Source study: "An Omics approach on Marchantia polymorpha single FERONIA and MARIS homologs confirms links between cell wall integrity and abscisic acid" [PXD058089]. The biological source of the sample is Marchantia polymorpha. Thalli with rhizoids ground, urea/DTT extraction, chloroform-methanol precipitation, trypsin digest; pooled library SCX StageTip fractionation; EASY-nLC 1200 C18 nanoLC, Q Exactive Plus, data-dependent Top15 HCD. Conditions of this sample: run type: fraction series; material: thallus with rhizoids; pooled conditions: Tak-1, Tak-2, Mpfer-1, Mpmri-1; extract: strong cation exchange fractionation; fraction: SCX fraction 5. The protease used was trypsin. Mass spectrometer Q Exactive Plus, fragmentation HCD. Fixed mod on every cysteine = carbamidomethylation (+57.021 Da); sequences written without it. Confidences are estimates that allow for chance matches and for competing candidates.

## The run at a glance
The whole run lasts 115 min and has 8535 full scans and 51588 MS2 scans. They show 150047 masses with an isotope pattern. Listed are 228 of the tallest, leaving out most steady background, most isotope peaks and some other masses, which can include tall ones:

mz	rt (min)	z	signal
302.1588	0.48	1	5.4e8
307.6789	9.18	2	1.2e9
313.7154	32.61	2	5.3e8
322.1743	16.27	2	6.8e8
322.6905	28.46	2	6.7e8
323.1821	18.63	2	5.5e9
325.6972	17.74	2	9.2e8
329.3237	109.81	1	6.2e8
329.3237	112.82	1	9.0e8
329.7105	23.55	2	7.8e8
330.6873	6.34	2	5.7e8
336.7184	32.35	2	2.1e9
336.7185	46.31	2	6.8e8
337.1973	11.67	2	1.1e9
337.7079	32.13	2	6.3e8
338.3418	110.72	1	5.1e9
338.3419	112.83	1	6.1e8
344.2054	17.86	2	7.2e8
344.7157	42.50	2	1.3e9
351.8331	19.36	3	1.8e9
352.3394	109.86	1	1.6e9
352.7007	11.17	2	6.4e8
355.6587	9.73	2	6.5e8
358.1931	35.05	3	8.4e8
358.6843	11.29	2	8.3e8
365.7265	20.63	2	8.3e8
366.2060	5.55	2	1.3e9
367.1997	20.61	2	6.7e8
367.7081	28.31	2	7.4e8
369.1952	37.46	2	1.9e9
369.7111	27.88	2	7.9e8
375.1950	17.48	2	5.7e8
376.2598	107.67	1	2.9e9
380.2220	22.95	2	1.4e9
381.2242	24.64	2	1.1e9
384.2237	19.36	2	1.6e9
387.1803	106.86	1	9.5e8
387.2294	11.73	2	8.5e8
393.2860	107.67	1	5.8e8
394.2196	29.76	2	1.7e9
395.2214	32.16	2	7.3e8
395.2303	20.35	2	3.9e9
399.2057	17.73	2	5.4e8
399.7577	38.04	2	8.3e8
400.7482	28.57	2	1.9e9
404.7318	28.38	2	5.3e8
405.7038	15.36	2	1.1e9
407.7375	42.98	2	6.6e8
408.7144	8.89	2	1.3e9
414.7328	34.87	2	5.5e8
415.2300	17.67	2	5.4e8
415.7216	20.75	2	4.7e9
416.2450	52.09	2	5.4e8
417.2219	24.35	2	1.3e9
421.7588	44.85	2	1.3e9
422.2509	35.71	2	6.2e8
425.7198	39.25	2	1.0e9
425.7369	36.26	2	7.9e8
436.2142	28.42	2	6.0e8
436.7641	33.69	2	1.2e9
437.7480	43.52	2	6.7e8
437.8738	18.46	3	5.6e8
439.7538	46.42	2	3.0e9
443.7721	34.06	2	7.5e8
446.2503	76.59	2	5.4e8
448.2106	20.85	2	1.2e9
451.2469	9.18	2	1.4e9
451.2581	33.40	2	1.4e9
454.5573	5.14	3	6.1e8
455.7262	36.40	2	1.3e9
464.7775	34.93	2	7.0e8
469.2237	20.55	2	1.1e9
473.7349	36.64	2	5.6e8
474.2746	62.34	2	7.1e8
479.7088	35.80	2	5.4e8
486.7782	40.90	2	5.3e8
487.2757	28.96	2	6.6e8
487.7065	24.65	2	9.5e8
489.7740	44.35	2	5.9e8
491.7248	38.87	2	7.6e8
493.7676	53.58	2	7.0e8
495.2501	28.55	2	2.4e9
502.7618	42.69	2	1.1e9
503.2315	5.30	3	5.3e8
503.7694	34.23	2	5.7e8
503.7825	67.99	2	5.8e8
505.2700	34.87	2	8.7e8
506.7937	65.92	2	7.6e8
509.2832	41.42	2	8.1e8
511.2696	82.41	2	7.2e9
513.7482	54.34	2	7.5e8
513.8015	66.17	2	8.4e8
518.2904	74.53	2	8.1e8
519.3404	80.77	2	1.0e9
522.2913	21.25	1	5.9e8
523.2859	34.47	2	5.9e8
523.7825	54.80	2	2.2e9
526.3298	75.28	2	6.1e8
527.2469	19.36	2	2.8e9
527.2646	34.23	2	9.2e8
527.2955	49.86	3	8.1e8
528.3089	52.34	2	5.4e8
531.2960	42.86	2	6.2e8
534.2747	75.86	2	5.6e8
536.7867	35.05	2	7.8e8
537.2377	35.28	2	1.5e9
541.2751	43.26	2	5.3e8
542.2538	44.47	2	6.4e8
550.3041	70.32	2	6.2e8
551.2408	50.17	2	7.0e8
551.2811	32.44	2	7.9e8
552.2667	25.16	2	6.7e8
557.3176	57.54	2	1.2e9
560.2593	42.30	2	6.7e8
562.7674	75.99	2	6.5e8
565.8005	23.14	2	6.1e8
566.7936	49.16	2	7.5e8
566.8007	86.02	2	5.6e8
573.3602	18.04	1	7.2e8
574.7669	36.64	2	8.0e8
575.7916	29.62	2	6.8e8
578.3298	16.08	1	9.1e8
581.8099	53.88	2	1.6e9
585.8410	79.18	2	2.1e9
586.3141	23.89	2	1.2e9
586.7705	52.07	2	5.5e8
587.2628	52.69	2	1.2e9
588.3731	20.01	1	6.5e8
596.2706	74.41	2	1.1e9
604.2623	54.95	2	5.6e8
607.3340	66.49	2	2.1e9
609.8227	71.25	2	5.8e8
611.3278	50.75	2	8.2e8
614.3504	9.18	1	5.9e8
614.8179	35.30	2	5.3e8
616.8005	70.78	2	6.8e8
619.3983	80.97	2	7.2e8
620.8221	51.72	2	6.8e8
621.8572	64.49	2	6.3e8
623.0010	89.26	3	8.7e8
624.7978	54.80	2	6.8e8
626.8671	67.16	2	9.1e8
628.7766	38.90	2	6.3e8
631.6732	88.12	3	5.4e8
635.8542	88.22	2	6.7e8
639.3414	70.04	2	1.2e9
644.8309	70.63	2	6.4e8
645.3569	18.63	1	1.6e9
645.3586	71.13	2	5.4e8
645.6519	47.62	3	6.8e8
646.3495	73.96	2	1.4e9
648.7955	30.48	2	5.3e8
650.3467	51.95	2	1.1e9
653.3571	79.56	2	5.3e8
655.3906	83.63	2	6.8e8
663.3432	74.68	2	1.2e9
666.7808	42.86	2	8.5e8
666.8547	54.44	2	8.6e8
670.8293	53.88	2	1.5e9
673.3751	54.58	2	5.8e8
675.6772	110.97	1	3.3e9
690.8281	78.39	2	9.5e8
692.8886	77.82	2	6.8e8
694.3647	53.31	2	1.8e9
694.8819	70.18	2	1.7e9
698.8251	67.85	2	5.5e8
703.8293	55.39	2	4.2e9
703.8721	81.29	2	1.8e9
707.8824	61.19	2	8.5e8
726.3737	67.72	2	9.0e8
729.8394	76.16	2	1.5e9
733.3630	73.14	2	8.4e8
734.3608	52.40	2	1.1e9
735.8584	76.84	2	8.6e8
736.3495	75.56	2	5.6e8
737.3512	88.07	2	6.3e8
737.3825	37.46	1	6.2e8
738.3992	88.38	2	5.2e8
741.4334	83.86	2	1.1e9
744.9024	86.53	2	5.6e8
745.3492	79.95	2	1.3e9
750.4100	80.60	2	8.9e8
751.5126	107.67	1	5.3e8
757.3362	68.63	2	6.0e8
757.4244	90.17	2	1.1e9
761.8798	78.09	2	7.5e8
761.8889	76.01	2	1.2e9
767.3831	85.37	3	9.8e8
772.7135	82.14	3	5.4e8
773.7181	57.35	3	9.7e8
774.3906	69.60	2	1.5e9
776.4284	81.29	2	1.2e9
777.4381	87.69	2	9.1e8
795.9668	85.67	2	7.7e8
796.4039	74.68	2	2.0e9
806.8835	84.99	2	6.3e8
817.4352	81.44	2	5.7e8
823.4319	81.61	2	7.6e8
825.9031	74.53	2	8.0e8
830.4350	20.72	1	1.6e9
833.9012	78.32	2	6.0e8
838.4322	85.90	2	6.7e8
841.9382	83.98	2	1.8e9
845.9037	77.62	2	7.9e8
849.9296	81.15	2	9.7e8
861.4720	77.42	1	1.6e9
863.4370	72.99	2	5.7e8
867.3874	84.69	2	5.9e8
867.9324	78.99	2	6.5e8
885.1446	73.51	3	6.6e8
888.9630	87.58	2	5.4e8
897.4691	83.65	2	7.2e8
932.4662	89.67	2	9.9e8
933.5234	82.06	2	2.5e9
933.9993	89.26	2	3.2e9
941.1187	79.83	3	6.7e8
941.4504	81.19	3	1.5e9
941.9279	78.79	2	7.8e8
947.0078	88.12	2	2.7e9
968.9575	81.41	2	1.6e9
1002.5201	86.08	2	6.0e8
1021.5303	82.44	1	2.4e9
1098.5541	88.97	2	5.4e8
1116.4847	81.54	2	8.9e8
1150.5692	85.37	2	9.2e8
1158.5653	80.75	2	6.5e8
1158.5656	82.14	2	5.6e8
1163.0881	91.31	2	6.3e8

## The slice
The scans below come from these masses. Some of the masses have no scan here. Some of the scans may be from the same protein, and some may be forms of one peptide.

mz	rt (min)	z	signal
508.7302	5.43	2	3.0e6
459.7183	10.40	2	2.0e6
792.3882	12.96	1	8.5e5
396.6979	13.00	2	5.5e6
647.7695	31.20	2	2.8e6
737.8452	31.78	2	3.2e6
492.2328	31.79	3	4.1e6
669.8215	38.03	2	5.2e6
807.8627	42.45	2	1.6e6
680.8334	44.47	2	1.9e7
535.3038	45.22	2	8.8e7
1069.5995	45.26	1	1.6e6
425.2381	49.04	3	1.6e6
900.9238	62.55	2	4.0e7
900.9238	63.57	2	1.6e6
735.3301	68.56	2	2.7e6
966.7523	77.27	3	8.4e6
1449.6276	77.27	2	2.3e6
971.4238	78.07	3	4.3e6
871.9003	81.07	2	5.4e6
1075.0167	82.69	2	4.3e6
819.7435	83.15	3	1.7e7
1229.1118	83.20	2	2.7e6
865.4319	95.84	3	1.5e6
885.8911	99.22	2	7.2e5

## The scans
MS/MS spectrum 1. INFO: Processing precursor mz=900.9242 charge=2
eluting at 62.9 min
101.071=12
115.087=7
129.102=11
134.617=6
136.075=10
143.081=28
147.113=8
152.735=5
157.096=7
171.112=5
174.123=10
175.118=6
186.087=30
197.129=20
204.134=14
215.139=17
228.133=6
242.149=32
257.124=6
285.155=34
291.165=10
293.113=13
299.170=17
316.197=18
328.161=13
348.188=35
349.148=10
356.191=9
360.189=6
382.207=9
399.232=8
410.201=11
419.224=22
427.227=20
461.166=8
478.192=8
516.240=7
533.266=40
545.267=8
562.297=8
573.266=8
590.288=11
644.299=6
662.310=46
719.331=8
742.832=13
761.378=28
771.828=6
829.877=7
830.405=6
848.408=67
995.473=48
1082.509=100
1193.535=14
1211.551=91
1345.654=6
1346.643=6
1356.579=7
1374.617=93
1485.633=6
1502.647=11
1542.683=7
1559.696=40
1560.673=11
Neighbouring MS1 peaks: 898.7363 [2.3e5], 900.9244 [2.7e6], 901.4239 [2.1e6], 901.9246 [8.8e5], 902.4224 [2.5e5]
Ranking:
* AAVGQYESFSVENAGSGK: confident, 99%
Fragment annotation: 101.071 -> immonium Q, 115.087 -> a2, 129.102 -> y1-H2O, 136.075 -> immonium Y, 143.081 -> b2, 147.113 -> y1, 157.096 -> int. VG, 171.112 -> int. AV, 186.087 -> int. GQ, 204.134 -> y2, 228.133 -> int. AVG, 242.149 -> b3, 285.155 -> int. VGQ, 291.165 -> y3, 293.113 -> int. YE, 299.170 -> b4, 348.188 -> y4, 349.148 -> int. GQY, 356.191 -> int. AVGQ, 399.232 -> a5, 410.201 -> b5-NH3, 419.224 -> y5, 427.227 -> b5, 478.192 -> int. GQYE, 516.240 -> y6-NH3, 533.266 -> y6, 562.297 -> a6, 573.266 -> b6-NH3, 590.288 -> b6, 644.299 -> y7-H2O, 662.310 -> y7, 719.331 -> b7, 742.832 -> y14-H2O++, 761.378 -> y8, 771.828 -> y15-NH3++, 829.877 -> y16++, 830.405 -> y9-H2O, 848.408 -> y9, 995.473 -> y10, 1082.509 -> y11, 1193.535 -> y12-H2O, 1211.551 -> y12, 1374.617 -> y13, 1485.633 -> y14-NH3, 1542.683 -> y15-NH3, 1559.696 -> y15

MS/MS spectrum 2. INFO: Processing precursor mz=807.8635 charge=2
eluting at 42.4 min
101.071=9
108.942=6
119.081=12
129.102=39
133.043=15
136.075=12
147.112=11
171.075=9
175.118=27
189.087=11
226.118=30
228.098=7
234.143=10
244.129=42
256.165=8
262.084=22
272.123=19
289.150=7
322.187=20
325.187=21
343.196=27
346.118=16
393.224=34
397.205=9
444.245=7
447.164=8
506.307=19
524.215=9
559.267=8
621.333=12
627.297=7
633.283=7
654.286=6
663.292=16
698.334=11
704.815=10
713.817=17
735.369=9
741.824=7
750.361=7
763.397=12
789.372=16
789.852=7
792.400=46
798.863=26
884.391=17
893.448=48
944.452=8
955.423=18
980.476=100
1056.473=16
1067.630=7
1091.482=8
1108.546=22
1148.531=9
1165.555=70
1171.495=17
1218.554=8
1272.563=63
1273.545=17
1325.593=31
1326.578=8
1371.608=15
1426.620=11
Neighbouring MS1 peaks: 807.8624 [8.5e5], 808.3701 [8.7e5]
Ranking:
* TSTCGQSTGNDIAFR: confident, 99%
Fragment annotation: 101.071 -> immonium Q, 133.043 -> immonium C(cam), 171.075 -> b2-H2O, 175.118 -> y1, 189.087 -> b2, 262.084 -> int. TC, 272.123 -> b3-H2O, 322.187 -> y2, 346.118 -> int. CGQ, 393.224 -> y3, 447.164 -> int. TCGQ, 506.307 -> y4, 621.333 -> y5, 654.286 -> y12-H2O++, 663.292 -> y12++, 704.815 -> y13-H2O++, 713.817 -> y13++, 735.369 -> y6, 792.400 -> y7, 798.863 -> p-H2O++, 893.448 -> y8, 980.476 -> y9, 1108.546 -> y10, 1148.531 -> y11-NH3, 1165.555 -> y11, 1325.593 -> y12, 1426.620 -> y13

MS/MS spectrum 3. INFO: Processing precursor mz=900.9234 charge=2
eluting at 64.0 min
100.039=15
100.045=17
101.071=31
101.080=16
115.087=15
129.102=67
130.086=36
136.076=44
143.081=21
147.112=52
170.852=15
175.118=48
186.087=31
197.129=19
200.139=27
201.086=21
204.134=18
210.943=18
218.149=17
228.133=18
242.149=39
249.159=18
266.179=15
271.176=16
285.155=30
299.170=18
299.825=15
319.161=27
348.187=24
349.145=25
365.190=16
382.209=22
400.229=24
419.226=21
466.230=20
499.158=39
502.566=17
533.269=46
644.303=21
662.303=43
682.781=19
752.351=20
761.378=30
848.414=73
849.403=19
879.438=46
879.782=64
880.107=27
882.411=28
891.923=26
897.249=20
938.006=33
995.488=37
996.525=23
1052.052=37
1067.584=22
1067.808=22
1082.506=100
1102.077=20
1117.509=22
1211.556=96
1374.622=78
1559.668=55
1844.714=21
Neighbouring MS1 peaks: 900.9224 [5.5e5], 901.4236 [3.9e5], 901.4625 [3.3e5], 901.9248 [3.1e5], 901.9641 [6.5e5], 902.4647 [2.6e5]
Same precursor as scan 1. Shared peaks include that scan's y7, y8, y9, y10, y11, y12, y13 and y15.
Ranking:
* AAVGQYESFSVENAGSGK: confident, 99%
Fragment annotation: 101.071 -> immonium Q, 115.087 -> a2, 129.102 -> y1-H2O, 130.086 -> y1-NH3, 136.076 -> immonium Y, 143.081 -> b2, 147.112 -> y1, 186.087 -> int. GQ, 204.134 -> y2, 228.133 -> int. AVG, 242.149 -> b3, 271.176 -> a4, 285.155 -> int. VGQ, 299.170 -> b4, 348.187 -> y4, 419.226 -> y5, 533.269 -> y6, 644.303 -> y7-H2O, 662.303 -> y7, 761.378 -> y8, 848.414 -> y9, 891.923 -> p-H2O++, 995.488 -> y10, 1082.506 -> y11, 1211.556 -> y12, 1374.622 -> y13, 1559.668 -> y15

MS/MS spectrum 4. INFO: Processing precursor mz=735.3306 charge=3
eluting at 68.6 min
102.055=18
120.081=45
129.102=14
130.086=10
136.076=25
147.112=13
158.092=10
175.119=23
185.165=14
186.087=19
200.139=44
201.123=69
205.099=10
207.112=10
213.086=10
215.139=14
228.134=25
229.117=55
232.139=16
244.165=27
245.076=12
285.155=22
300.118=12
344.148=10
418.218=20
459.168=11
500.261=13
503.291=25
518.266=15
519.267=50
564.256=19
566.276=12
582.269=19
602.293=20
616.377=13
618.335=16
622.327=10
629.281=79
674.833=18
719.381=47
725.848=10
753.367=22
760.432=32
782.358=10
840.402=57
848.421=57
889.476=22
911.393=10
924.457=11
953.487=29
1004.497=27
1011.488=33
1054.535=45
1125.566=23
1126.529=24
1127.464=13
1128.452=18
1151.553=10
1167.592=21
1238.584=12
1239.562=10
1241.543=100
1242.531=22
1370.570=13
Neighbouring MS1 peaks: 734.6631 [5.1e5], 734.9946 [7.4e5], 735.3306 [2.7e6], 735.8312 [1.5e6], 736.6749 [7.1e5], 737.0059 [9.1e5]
Ranking: not identified
Seems to contain ions of: ETSFDEGSLGTIGR (2+), giving 175.119 -> y1, 232.139 -> y2, 503.291 -> y5, 616.377 -> y6, 760.432 -> y8, 889.476 -> y9, 1004.497 -> y10

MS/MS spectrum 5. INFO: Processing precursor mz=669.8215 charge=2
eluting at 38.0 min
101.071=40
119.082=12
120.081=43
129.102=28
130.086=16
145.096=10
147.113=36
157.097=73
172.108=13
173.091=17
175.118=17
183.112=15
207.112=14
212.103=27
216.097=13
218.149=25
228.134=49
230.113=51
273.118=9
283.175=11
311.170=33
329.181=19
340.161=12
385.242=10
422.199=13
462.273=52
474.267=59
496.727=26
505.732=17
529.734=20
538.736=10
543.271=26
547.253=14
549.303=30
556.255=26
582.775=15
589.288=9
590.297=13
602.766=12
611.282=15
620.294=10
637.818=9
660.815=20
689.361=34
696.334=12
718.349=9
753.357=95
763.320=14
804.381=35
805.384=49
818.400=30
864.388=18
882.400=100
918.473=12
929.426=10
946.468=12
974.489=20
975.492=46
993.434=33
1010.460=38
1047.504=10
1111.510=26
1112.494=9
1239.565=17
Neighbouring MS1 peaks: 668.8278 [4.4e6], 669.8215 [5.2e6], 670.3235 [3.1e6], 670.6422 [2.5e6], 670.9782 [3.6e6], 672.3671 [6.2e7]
Ranking:
* VGATQEGM(+15.99)SPFAK: confident, 99%
Fragment annotation: 101.071 -> immonium Q, 120.081 -> immonium F, 129.102 -> a2, 130.086 -> y1-NH3, 145.096 -> int. AT-CO, 147.113 -> y1, 157.097 -> b2, 173.091 -> int. AT, 212.103 -> int. TQ-H2O, 218.149 -> y2, 228.134 -> b3, 230.113 -> int. TQ, 311.170 -> b4-H2O, 329.181 -> b4, 340.161 -> y6-NH3++, 462.273 -> y4, 496.727 -> y9-H2O++, 505.732 -> y9++, 547.253 -> y10-H2O++, 549.303 -> y5, 556.255 -> y10++, 582.775 -> y11-H2O++, 611.282 -> y12-H2O++, 637.818 -> p-CH4SO++, 660.815 -> p-H2O++, 689.361 -> y7-CH4SO, 696.334 -> y6, 753.357 -> y7, 818.400 -> y8-CH4SO, 864.388 -> y8-H2O, 882.400 -> y8, 993.434 -> y9-NH3, 1010.460 -> y9, 1047.504 -> y10-CH4SO, 1111.510 -> y10, 1239.565 -> y12

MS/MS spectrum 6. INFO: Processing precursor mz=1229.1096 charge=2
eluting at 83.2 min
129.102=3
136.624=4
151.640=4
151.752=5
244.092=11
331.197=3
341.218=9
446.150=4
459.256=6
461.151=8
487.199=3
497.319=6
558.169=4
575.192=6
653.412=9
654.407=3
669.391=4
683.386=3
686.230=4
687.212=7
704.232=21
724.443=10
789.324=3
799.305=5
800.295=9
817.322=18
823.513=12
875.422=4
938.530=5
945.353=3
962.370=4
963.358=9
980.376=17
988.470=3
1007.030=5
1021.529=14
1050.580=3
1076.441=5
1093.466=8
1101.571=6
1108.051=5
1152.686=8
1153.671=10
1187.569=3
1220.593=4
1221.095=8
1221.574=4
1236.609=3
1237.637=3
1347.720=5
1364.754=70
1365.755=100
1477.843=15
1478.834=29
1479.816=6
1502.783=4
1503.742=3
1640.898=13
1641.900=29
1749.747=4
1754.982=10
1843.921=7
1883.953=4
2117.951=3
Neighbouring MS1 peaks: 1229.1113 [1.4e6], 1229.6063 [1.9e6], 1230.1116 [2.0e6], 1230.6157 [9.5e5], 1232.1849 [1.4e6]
Ranking:
* NESDEEIYLPDTIDVAGVRPPK: confident, 99%
Fragment annotation: 129.102 -> y1-H2O, 244.092 -> b2, 341.218 -> y3, 446.150 -> b4, 461.151 -> int. ESDE, 487.199 -> int. DEEI, 497.319 -> y4, 558.169 -> b5-NH3, 575.192 -> b5, 653.412 -> y6, 686.230 -> b6-H2O, 687.212 -> b6-NH3, 704.232 -> b6, 724.443 -> y7, 789.324 -> a7, 799.305 -> b7-H2O, 800.295 -> b7-NH3, 817.322 -> b7, 823.513 -> y8, 938.530 -> y9, 962.370 -> b8-H2O, 963.358 -> b8-NH3, 980.376 -> b8, 1076.441 -> b9-NH3, 1093.466 -> b9, 1152.686 -> y11, 1220.593 -> p-NH3++, 1221.095 -> p-NH3++ isotope, 1347.720 -> y13-NH3, 1364.754 -> y13, 1365.755 -> y13 isotope, 1477.843 -> y14, 1640.898 -> y15

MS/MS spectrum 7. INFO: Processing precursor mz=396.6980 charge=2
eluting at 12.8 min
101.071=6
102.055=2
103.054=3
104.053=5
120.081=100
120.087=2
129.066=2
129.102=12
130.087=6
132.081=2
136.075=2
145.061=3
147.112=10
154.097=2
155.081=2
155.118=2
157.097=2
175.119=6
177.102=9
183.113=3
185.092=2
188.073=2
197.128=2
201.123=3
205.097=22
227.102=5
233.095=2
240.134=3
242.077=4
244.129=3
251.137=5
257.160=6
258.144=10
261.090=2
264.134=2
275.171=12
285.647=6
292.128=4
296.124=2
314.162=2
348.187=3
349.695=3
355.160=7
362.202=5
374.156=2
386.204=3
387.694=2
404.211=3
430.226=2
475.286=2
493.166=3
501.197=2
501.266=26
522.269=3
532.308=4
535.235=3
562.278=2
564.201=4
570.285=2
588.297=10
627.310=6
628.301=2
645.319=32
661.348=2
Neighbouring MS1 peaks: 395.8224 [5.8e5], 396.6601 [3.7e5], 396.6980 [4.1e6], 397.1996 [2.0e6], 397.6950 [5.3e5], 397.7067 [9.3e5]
Ranking:
* FGSPEQK: confident, 99%
Fragment annotation: 101.071 -> immonium Q, 102.055 -> immonium E, 120.081 -> immonium F, 129.102 -> y1-H2O, 130.087 -> y1-NH3, 145.061 -> int. GS, 147.112 -> y1, 157.097 -> int. SP-CO, 177.102 -> a2, 185.092 -> int. SP, 205.097 -> b2, 227.102 -> int. PE, 251.137 -> y4++, 257.160 -> y2-H2O, 258.144 -> y2-NH3, 264.134 -> a3, 275.171 -> y2, 285.647 -> y5-H2O++, 292.128 -> b3, 314.162 -> y6-H2O++, 355.160 -> int. PEQ, 386.204 -> y3-H2O, 387.694 -> p-H2O++, 404.211 -> y3, 501.266 -> y4, 570.285 -> y5-H2O, 588.297 -> y5, 627.310 -> y6-H2O, 645.319 -> y6

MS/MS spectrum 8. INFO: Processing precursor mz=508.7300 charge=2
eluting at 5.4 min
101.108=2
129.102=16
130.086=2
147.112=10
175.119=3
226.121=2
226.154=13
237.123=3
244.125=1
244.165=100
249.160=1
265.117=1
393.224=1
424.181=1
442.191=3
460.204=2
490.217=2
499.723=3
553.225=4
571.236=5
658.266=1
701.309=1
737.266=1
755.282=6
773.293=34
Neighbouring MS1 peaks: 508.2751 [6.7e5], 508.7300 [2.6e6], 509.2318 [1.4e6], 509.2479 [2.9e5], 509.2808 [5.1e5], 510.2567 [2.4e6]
Ranking:
* (-17.03)-QSDKESDPK: confident, 99%
Fragment annotation: 101.108 -> immonium K, 129.102 -> y1-H2O, 130.086 -> y1-NH3, 147.112 -> y1, 226.154 -> y2-H2O, 244.165 -> y2, 424.181 -> b4-H2O, 442.191 -> b4, 460.204 -> int. SDKE, 499.723 -> p-H2O++, 553.225 -> b5-H2O, 571.236 -> b5, 658.266 -> b6, 755.282 -> b7-H2O, 773.293 -> b7

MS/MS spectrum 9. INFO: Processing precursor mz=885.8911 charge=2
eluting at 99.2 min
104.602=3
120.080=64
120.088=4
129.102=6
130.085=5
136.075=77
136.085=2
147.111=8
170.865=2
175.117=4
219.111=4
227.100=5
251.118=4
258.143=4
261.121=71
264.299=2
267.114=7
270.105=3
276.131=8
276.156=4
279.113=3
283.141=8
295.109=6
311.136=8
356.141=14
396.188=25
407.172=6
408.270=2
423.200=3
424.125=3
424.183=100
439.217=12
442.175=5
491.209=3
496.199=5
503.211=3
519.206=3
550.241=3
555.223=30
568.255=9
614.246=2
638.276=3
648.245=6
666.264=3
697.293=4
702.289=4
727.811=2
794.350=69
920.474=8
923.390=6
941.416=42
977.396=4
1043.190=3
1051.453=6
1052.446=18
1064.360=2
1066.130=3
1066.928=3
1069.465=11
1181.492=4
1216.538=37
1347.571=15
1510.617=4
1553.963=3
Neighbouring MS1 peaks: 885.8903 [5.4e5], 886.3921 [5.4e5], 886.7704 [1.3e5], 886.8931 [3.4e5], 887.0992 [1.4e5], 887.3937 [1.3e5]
Ranking:
* (+42.01)-AFYMFQFPEEYEK: confident, 99%
Fragment annotation: 120.080 -> immonium F, 129.102 -> y1-H2O, 130.085 -> y1-NH3, 136.075 -> immonium Y, 147.111 -> y1, 227.100 -> int. PE, 251.118 -> int. MF-CO, 258.143 -> y2-H2O, 261.121 -> b2, 267.114 -> int. YM-CO, 276.131 -> int. FQ, 276.156 -> y2, 279.113 -> int. MF, 283.141 -> int. FY-CO, 295.109 -> int. YM, 311.136 -> int. FY, 356.141 -> int. PEE, 396.188 -> a3, 407.172 -> int. MFQ, 423.200 -> int. FQF, 424.183 -> b3, 439.217 -> y3, 442.175 -> int. FYM, 503.211 -> int. FPEE, 519.206 -> int. PEEY, 550.241 -> y4-H2O, 555.223 -> b4, 568.255 -> y4, 648.245 -> int. PEEYE, 697.293 -> y5, 702.289 -> b5, 794.350 -> y6, 941.416 -> y7, 1051.453 -> y8-H2O, 1052.446 -> y8-NH3, 1069.465 -> y8, 1216.538 -> y9, 1347.571 -> y10

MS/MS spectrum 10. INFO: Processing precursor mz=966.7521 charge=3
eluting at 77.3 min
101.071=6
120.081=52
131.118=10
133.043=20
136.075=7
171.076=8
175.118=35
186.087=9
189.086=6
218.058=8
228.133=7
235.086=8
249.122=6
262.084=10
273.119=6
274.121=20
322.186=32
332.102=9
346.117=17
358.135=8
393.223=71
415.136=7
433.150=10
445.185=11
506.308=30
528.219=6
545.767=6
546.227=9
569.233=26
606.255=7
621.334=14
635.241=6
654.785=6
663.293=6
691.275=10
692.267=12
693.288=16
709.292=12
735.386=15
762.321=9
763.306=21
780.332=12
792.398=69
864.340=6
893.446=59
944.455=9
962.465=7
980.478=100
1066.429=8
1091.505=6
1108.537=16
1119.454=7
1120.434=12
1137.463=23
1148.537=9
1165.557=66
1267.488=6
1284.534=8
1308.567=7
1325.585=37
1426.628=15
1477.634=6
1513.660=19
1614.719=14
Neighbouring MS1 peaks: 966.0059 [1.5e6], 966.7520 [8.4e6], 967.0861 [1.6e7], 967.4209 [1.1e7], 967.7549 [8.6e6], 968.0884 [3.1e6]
Against scan 2, this peptide measures about 1283.52 Da heavier. Recurring here: scan 2's y7, y8, y9, y10, y11, y12, y12++ and y13.
Ranking:
* LCGNTYAN(+0.98)GNAFTSTCGQSTGNDIAFR: fairly confident, 85%
* LCGNTYANGN(+0.98)AFTSTCGQSTGNDIAFR: doubtful, 10%
Same sequence; the site is what is uncertain.
Fragment annotation, assuming the first: 101.071 -> immonium Q, 120.081 -> immonium F, 133.043 -> immonium C(cam), 136.075 -> immonium Y, 171.076 -> int. TS-H2O, 175.118 -> y1, 186.087 -> int. NA, 189.086 -> int. TS, 218.058 -> int. CG, 249.122 -> int. FT, 262.084 -> int. TC, 273.119 -> int. GNT, 274.121 -> b2, 322.186 -> y2, 332.102 -> int. CGN, 346.117 -> int. CGQ, 358.135 -> int. AN(+0.98)GN, 393.223 -> y3, 433.150 -> int. CGNT, 445.185 -> b4, 506.308 -> y4, 528.219 -> b5-H2O, 545.767 -> y10-H2O++, 546.227 -> b5, 621.334 -> y5, 654.785 -> y12-NH3++, 663.293 -> y12++, 692.267 -> b6-NH3, 709.292 -> b6, 762.321 -> b7-H2O, 763.306 -> b7-NH3, 780.332 -> b7, 792.398 -> y7, 893.446 -> y8, 962.465 -> y9-H2O, 980.478 -> y9, 1066.429 -> b10, 1091.505 -> y10-NH3, 1108.537 -> y10, 1119.454 -> b11-H2O, 1120.434 -> b11-NH3, 1137.463 -> b11, 1148.537 -> y11-NH3, 1165.557 -> y11, 1284.534 -> b12, 1308.567 -> y12-NH3, 1325.585 -> y12, 1426.628 -> y13, 1513.660 -> y14, 1614.719 -> y15

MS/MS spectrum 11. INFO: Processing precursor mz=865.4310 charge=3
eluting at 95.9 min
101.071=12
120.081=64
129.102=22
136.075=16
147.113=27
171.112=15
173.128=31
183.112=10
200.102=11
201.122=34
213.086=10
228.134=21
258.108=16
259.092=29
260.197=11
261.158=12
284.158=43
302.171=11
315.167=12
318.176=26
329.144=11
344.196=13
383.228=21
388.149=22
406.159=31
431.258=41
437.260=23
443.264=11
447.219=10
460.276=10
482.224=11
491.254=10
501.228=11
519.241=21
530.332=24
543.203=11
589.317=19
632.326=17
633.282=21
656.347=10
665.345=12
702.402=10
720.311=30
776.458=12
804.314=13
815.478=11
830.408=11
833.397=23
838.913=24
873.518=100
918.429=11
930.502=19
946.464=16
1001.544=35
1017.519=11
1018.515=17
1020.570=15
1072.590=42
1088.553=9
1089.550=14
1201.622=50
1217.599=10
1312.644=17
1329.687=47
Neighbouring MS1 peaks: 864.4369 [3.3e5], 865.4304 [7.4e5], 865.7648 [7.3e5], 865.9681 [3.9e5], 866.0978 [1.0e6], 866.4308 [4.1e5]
Ranking:
* EEFLIQASPSDQDNFPFVVLGNK: confident, 99%
Fragment annotation: 101.071 -> immonium Q, 120.081 -> immonium F, 129.102 -> y1-H2O, 147.113 -> y1, 259.092 -> b2, 261.158 -> y2, 318.176 -> y3, 344.196 -> int. PFV, 388.149 -> b3-H2O, 406.159 -> b3, 431.258 -> y4, 437.260 -> y8++, 443.264 -> int. PFVV, 501.228 -> b4-H2O, 519.241 -> b4, 530.332 -> y5, 543.203 -> int. PSDQD, 632.326 -> b5, 776.458 -> y7, 830.408 -> y15-NH3++, 838.913 -> y15++, 873.518 -> y8, 1020.570 -> y9

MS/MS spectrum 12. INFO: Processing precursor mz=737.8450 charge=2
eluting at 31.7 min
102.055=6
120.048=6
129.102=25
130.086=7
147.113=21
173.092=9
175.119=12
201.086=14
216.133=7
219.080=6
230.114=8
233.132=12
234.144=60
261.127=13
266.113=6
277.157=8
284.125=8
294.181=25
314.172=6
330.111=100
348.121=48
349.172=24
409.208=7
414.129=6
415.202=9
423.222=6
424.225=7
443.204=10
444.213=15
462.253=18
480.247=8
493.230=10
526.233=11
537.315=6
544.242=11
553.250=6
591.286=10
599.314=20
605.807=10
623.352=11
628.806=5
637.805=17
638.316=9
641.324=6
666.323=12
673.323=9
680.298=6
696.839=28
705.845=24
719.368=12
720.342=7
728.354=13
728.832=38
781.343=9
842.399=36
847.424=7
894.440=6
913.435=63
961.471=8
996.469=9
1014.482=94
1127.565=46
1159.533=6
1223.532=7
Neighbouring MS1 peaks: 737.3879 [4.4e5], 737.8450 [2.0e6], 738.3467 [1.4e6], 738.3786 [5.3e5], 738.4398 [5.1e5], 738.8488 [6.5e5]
Ranking:
* EAM(+15.99)LTANEHLDSK: confident, 99%
Fragment annotation: 102.055 -> a1, 129.102 -> y1-H2O, 130.086 -> y1-NH3, 147.113 -> y1, 173.092 -> a2, 201.086 -> b2, 216.133 -> y2-H2O, 219.080 -> int. AM(+15.99), 233.132 -> int. M(+15.99)L-CO, 234.144 -> y2, 261.127 -> int. M(+15.99)L, 284.125 -> b3-CH4SO, 330.111 -> b3-H2O, 348.121 -> b3, 349.172 -> y3, 462.253 -> y4, 544.242 -> b5-H2O, 599.314 -> y5, 605.807 -> y11-CH4SO++, 637.805 -> y11++, 641.324 -> y12-CH4SO++, 673.323 -> y12++, 705.845 -> p-CH4SO++, 728.354 -> y6, 728.832 -> p-H2O++, 842.399 -> y7, 913.435 -> y8, 996.469 -> y9-H2O, 1014.482 -> y9, 1127.565 -> y10, 1223.532 -> b11-H2O

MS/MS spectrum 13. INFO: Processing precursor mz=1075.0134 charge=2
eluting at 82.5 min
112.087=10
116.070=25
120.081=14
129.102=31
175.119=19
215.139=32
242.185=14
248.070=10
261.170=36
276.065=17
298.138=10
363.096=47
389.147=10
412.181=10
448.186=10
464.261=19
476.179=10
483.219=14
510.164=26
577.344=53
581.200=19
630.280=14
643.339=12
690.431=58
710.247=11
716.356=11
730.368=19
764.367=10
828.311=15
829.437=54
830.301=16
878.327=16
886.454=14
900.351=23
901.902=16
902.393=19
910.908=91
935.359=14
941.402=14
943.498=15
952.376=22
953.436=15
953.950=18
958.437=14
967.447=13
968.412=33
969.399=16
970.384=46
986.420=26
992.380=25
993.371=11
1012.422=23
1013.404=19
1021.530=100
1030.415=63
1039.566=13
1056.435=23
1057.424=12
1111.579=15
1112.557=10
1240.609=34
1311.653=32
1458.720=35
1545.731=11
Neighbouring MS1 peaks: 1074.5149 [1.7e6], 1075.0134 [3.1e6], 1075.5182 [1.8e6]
Ranking:
* LKADQSSVGGPAEAFSCDIVP via the M+1 peak: fairly confident, 90%
Fragment annotation: 116.070 -> y1, 120.081 -> immonium F, 215.139 -> y2, 242.185 -> b2, 298.138 -> int. PAE, 363.096 -> int. SCD, 389.147 -> int. CDI, 476.179 -> int. SCDI, 510.164 -> int. FSCD, 643.339 -> b6, 730.368 -> b7, 764.367 -> b16-H2O++, 829.437 -> b8, 886.454 -> b9, 901.902 -> b18-H2O++, 902.393 -> b18-NH3++, 910.908 -> b18++, 958.437 -> b19-H2O++, 967.447 -> b19++, 1111.579 -> b12, 1240.609 -> b13, 1311.653 -> b14, 1458.720 -> b15, 1545.731 -> b16

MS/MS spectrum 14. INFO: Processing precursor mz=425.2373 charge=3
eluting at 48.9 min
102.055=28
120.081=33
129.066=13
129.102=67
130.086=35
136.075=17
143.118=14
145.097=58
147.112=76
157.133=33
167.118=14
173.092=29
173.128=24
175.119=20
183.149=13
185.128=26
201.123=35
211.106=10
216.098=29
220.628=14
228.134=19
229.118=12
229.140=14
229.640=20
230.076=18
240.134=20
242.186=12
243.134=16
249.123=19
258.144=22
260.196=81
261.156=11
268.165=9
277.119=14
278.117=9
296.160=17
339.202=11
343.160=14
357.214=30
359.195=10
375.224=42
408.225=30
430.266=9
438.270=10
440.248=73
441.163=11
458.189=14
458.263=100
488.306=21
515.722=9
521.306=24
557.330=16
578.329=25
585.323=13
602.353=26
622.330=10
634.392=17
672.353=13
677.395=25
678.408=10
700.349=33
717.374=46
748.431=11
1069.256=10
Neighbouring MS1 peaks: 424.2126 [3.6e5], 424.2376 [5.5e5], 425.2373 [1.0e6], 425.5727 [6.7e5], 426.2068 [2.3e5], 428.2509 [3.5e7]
Ranking:
* KEVTVDNLDLK: confident, 99%
Fragment annotation: 102.055 -> immonium E, 129.102 -> y1-H2O, 130.086 -> y1-NH3, 147.112 -> y1, 173.128 -> int. VT-CO, 201.123 -> int. VT, 211.106 -> int. EV-H2O, 220.628 -> b4-H2O++, 228.134 -> int. NL, 229.118 -> int. EV, 230.076 -> int. DN, 240.134 -> b2-H2O, 242.186 -> y2-H2O, 258.144 -> b2, 260.196 -> y2, 339.202 -> b3-H2O, 343.160 -> int. DNL, 357.214 -> b3, 359.195 -> y6++, 375.224 -> y3, 430.266 -> a4, 440.248 -> b4-H2O, 458.189 -> int. DNLD, 458.263 -> b4, 488.306 -> y4, 557.330 -> b5, 585.323 -> y5-NH3, 602.353 -> y5, 672.353 -> b6, 700.349 -> y6-NH3, 717.374 -> y6

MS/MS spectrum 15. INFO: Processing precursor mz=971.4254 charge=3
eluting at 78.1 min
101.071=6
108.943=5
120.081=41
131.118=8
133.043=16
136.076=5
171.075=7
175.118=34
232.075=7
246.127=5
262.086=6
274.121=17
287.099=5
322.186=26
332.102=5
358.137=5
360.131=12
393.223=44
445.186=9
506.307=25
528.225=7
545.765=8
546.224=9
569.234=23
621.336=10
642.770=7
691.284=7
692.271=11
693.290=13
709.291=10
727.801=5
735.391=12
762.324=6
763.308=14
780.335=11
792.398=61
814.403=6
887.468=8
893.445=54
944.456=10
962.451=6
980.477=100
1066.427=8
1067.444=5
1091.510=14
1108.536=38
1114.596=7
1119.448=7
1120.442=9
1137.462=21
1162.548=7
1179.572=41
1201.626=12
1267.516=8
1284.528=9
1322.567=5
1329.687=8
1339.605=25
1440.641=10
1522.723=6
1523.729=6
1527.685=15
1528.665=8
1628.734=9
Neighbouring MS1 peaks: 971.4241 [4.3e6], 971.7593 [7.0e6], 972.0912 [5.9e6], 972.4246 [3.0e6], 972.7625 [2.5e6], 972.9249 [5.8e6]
Ranking:
* LCGNTYAN(+0.98)GNAFTSTCAQSTGNDIAFR: fairly confident, 85%
* LCGNTYANGN(+0.98)AFTSTCAQSTGNDIAFR: doubtful, 10%
Same sequence; the site is what is uncertain.
Fragment annotation, assuming the first: 101.071 -> immonium Q, 120.081 -> immonium F, 133.043 -> immonium C(cam), 136.076 -> immonium Y, 175.118 -> y1, 232.075 -> int. CA, 246.127 -> a2, 262.086 -> int. TC, 274.121 -> b2, 287.099 -> int. N(+0.98)GN, 322.186 -> y2, 332.102 -> int. CGN, 358.137 -> int. AN(+0.98)GN, 360.131 -> int. CAQ, 393.223 -> y3, 445.186 -> b4, 506.307 -> y4, 528.225 -> b5-H2O, 545.765 -> y10-H2O++, 621.336 -> y5, 691.284 -> b6-H2O, 692.271 -> b6-NH3, 709.291 -> b6, 762.324 -> b7-H2O, 763.308 -> b7-NH3, 780.335 -> b7, 792.398 -> y7, 893.445 -> y8, 980.477 -> y9, 1066.427 -> b10, 1091.510 -> y10-NH3, 1108.536 -> y10, 1119.448 -> b11-H2O, 1120.442 -> b11-NH3, 1137.462 -> b11, 1162.548 -> y11-NH3, 1179.572 -> y11, 1267.516 -> b12-NH3, 1284.528 -> b12, 1322.567 -> y12-NH3, 1339.605 -> y12, 1440.641 -> y13, 1527.685 -> y14, 1628.734 -> y15

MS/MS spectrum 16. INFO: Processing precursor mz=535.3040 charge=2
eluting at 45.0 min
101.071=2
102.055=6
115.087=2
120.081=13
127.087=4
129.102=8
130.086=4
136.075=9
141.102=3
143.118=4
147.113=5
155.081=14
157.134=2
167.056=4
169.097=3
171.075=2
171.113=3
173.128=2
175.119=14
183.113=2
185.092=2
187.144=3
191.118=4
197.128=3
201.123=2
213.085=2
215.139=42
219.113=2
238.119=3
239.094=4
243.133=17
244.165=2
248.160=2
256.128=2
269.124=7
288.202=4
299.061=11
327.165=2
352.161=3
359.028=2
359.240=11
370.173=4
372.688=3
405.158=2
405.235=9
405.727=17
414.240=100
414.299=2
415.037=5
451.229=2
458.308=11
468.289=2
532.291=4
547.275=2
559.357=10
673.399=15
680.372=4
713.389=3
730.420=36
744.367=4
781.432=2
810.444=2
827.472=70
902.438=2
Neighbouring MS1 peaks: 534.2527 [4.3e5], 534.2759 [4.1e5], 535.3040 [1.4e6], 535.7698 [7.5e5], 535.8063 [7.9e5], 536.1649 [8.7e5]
Ranking:
* LEPGNTVALR: confident, 99%
Fragment annotation: 102.055 -> immonium E, 127.087 -> int. PG-CO, 143.118 -> int. VA-CO, 155.081 -> int. PG, 171.113 -> int. VA, 173.128 -> int. TV-CO, 175.119 -> y1, 183.113 -> int. TV-H2O, 201.123 -> int. TV, 215.139 -> a2, 243.133 -> b2, 269.124 -> int. PGN, 288.202 -> y2, 359.240 -> y3, 370.173 -> int. PGNT, 405.235 -> y8-H2O++, 405.727 -> y8-NH3++, 414.240 -> y8++, 458.308 -> y4, 559.357 -> y5, 673.399 -> y6, 713.389 -> y7-NH3, 730.420 -> y7, 810.444 -> y8-NH3, 827.472 -> y8

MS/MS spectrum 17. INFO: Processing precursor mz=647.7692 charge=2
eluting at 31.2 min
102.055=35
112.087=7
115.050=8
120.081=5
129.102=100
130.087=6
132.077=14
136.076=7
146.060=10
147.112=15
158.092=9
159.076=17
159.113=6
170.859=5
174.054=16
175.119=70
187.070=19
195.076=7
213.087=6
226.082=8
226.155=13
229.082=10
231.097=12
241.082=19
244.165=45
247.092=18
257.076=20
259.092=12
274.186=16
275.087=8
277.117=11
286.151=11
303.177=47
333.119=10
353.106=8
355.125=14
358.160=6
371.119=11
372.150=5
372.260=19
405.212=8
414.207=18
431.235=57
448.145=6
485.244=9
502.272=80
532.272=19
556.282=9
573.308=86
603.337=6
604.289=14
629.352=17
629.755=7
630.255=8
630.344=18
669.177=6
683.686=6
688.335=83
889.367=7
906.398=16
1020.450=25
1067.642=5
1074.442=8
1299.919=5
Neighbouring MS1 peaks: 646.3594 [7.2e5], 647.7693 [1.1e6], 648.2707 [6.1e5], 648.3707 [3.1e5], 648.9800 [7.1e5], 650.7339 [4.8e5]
Ranking: no reliable match

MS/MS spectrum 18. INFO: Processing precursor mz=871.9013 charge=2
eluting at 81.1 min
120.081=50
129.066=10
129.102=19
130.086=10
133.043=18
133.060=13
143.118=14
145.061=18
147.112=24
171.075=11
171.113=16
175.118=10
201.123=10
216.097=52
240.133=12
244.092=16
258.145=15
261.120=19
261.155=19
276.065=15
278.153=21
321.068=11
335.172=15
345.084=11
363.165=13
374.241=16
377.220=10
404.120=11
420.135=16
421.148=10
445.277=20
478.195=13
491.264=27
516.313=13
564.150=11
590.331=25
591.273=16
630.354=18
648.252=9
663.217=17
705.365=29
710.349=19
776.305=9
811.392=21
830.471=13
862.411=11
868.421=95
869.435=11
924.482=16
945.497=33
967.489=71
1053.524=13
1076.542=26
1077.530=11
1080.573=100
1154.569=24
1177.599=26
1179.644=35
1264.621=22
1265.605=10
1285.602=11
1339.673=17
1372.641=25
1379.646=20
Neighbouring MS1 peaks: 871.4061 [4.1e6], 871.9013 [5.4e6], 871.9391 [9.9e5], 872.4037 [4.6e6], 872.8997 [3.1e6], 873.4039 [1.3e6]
Ranking:
* GADCCVLVYDVNVMK: confident, 99%
Fragment annotation: 129.066 -> b2, 129.102 -> y1-H2O, 130.086 -> y1-NH3, 133.043 -> immonium C(cam), 147.112 -> y1, 216.097 -> a3, 244.092 -> b3, 276.065 -> int. DC, 278.153 -> y2, 321.068 -> int. CC, 377.220 -> y3, 404.120 -> b4, 420.135 -> int. CCV, 491.264 -> y4, 564.150 -> b5, 590.331 -> y5, 663.217 -> b6, 705.365 -> y6, 776.305 -> b7, 868.421 -> y7, 967.489 -> y8, 1080.573 -> y9, 1179.644 -> y10, 1339.673 -> y11

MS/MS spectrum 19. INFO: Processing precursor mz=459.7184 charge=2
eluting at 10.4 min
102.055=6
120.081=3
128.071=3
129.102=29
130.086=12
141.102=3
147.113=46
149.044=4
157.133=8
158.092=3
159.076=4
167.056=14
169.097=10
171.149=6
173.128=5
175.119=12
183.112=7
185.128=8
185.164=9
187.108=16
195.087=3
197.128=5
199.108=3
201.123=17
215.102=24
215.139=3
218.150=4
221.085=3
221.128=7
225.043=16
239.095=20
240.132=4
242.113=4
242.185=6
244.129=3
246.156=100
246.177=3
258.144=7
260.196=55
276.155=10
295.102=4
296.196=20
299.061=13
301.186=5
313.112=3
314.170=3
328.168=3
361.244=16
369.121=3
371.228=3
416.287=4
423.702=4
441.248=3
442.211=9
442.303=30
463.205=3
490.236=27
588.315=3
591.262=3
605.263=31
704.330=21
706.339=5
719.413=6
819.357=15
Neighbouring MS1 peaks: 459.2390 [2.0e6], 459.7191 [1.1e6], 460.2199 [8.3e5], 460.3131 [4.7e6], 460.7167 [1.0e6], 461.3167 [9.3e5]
Ranking:
* VDVDGGNSR: confident, 99%
Fragment annotation: 158.092 -> y1-NH3, 175.119 -> y1, 187.108 -> a2, 215.102 -> b2, 314.170 -> b3, 490.236 -> y5, 605.263 -> y6, 704.330 -> y7, 819.357 -> y8

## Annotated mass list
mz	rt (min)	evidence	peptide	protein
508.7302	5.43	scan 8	(-17.03)-QSDKESDPK	Protein phosphatase (A0A176WRR0)
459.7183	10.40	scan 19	VDVDGGNSR	Uncharacterized protein (A0A2R6VYA7)
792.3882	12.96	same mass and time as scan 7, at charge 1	FGSPEQK	Protein phosphatase (A0A176WRR0)
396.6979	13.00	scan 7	FGSPEQK	Protein phosphatase (A0A176WRR0)
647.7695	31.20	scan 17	no label	-
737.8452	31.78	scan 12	EAM(+15.99)LTANEHLDSK	Protein phosphatase (A0A176WRR0)
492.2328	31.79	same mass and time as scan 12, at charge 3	EAM(+15.99)LTANEHLDSK	Protein phosphatase (A0A176WRR0)
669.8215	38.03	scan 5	VGATQEGM(+15.99)SPFAK	Protein phosphatase (A0A176WRR0)
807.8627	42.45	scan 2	TSTCGQSTGNDIAFR	Myb/SANT-like DNA-binding domain-containing protein (A0A176VR32)
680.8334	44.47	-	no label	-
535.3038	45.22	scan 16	LEPGNTVALR	Myb/SANT-like DNA-binding domain-containing protein (A0A176VR32)
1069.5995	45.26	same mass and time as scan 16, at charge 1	LEPGNTVALR	Myb/SANT-like DNA-binding domain-containing protein (A0A176VR32)
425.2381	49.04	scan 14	KEVTVDNLDLK	Protein phosphatase (A0A176WRR0)
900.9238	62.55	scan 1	AAVGQYESFSVENAGSGK	Myb/SANT-like DNA-binding domain-containing protein (A0A176VR32)
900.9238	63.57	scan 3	AAVGQYESFSVENAGSGK	Myb/SANT-like DNA-binding domain-containing protein (A0A176VR32)
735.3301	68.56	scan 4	no label	-
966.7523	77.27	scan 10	LCGNTYAN(+0.98)GNAFTSTCGQSTGNDIAFR (site uncertain)	Myb/SANT-like DNA-binding domain-containing protein (A0A176VR32)
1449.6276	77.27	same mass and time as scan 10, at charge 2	LCGNTYAN(+0.98)GNAFTSTCGQSTGNDIAFR (site uncertain)	Myb/SANT-like DNA-binding domain-containing protein (A0A176VR32)
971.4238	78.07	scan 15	LCGNTYAN(+0.98)GNAFTSTCAQSTGNDIAFR (site uncertain)	a variant or close relative of Myb/SANT-like DNA-binding domain-containing protein (A0A176VR32)
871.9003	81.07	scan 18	GADCCVLVYDVNVMK	Uncharacterized protein (A0A2R6VYA7)
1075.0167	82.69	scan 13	LKADQSSVGGPAEAFSCDIVP via the M+1 peak	a variant or close relative of Myb/SANT-like DNA-binding domain-containing protein (A0A176VR32)
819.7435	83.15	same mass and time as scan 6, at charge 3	NESDEEIYLPDTIDVAGVRPPK	Uncharacterized protein (A0A2R6VYA7)
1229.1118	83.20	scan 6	NESDEEIYLPDTIDVAGVRPPK	Uncharacterized protein (A0A2R6VYA7)
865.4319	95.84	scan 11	EEFLIQASPSDQDNFPFVVLGNK	Uncharacterized protein (A0A2R6VYA7)
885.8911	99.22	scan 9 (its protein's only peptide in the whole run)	(+42.01)-AFYMFQFPEEYEK	SHSP domain-containing protein (A0A176VV99) (rests on one peptide)

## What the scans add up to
- Scans 1, 2, 3, 10, 13, 15 and 16: 6 peptides of Myb/SANT-like DNA-binding domain-containing protein (AXG93_2035s1550, A0A176VR32) or of its close relatives.
- Scans 5, 7, 8, 12 and 14: 5 peptides of Protein phosphatase (AXG93_4225s1020, A0A176WRR0). These scans cover residues 98-117, 204-214, 302-310 and 440-452 of its 477 residues.
- Scans 6, 11, 18 and 19: 4 peptides of Uncharacterized protein (MARPO_0946s0001, A0A2R6VYA7). These scans cover residues 80-94, 104-135 and 179-200 of its 206 residues.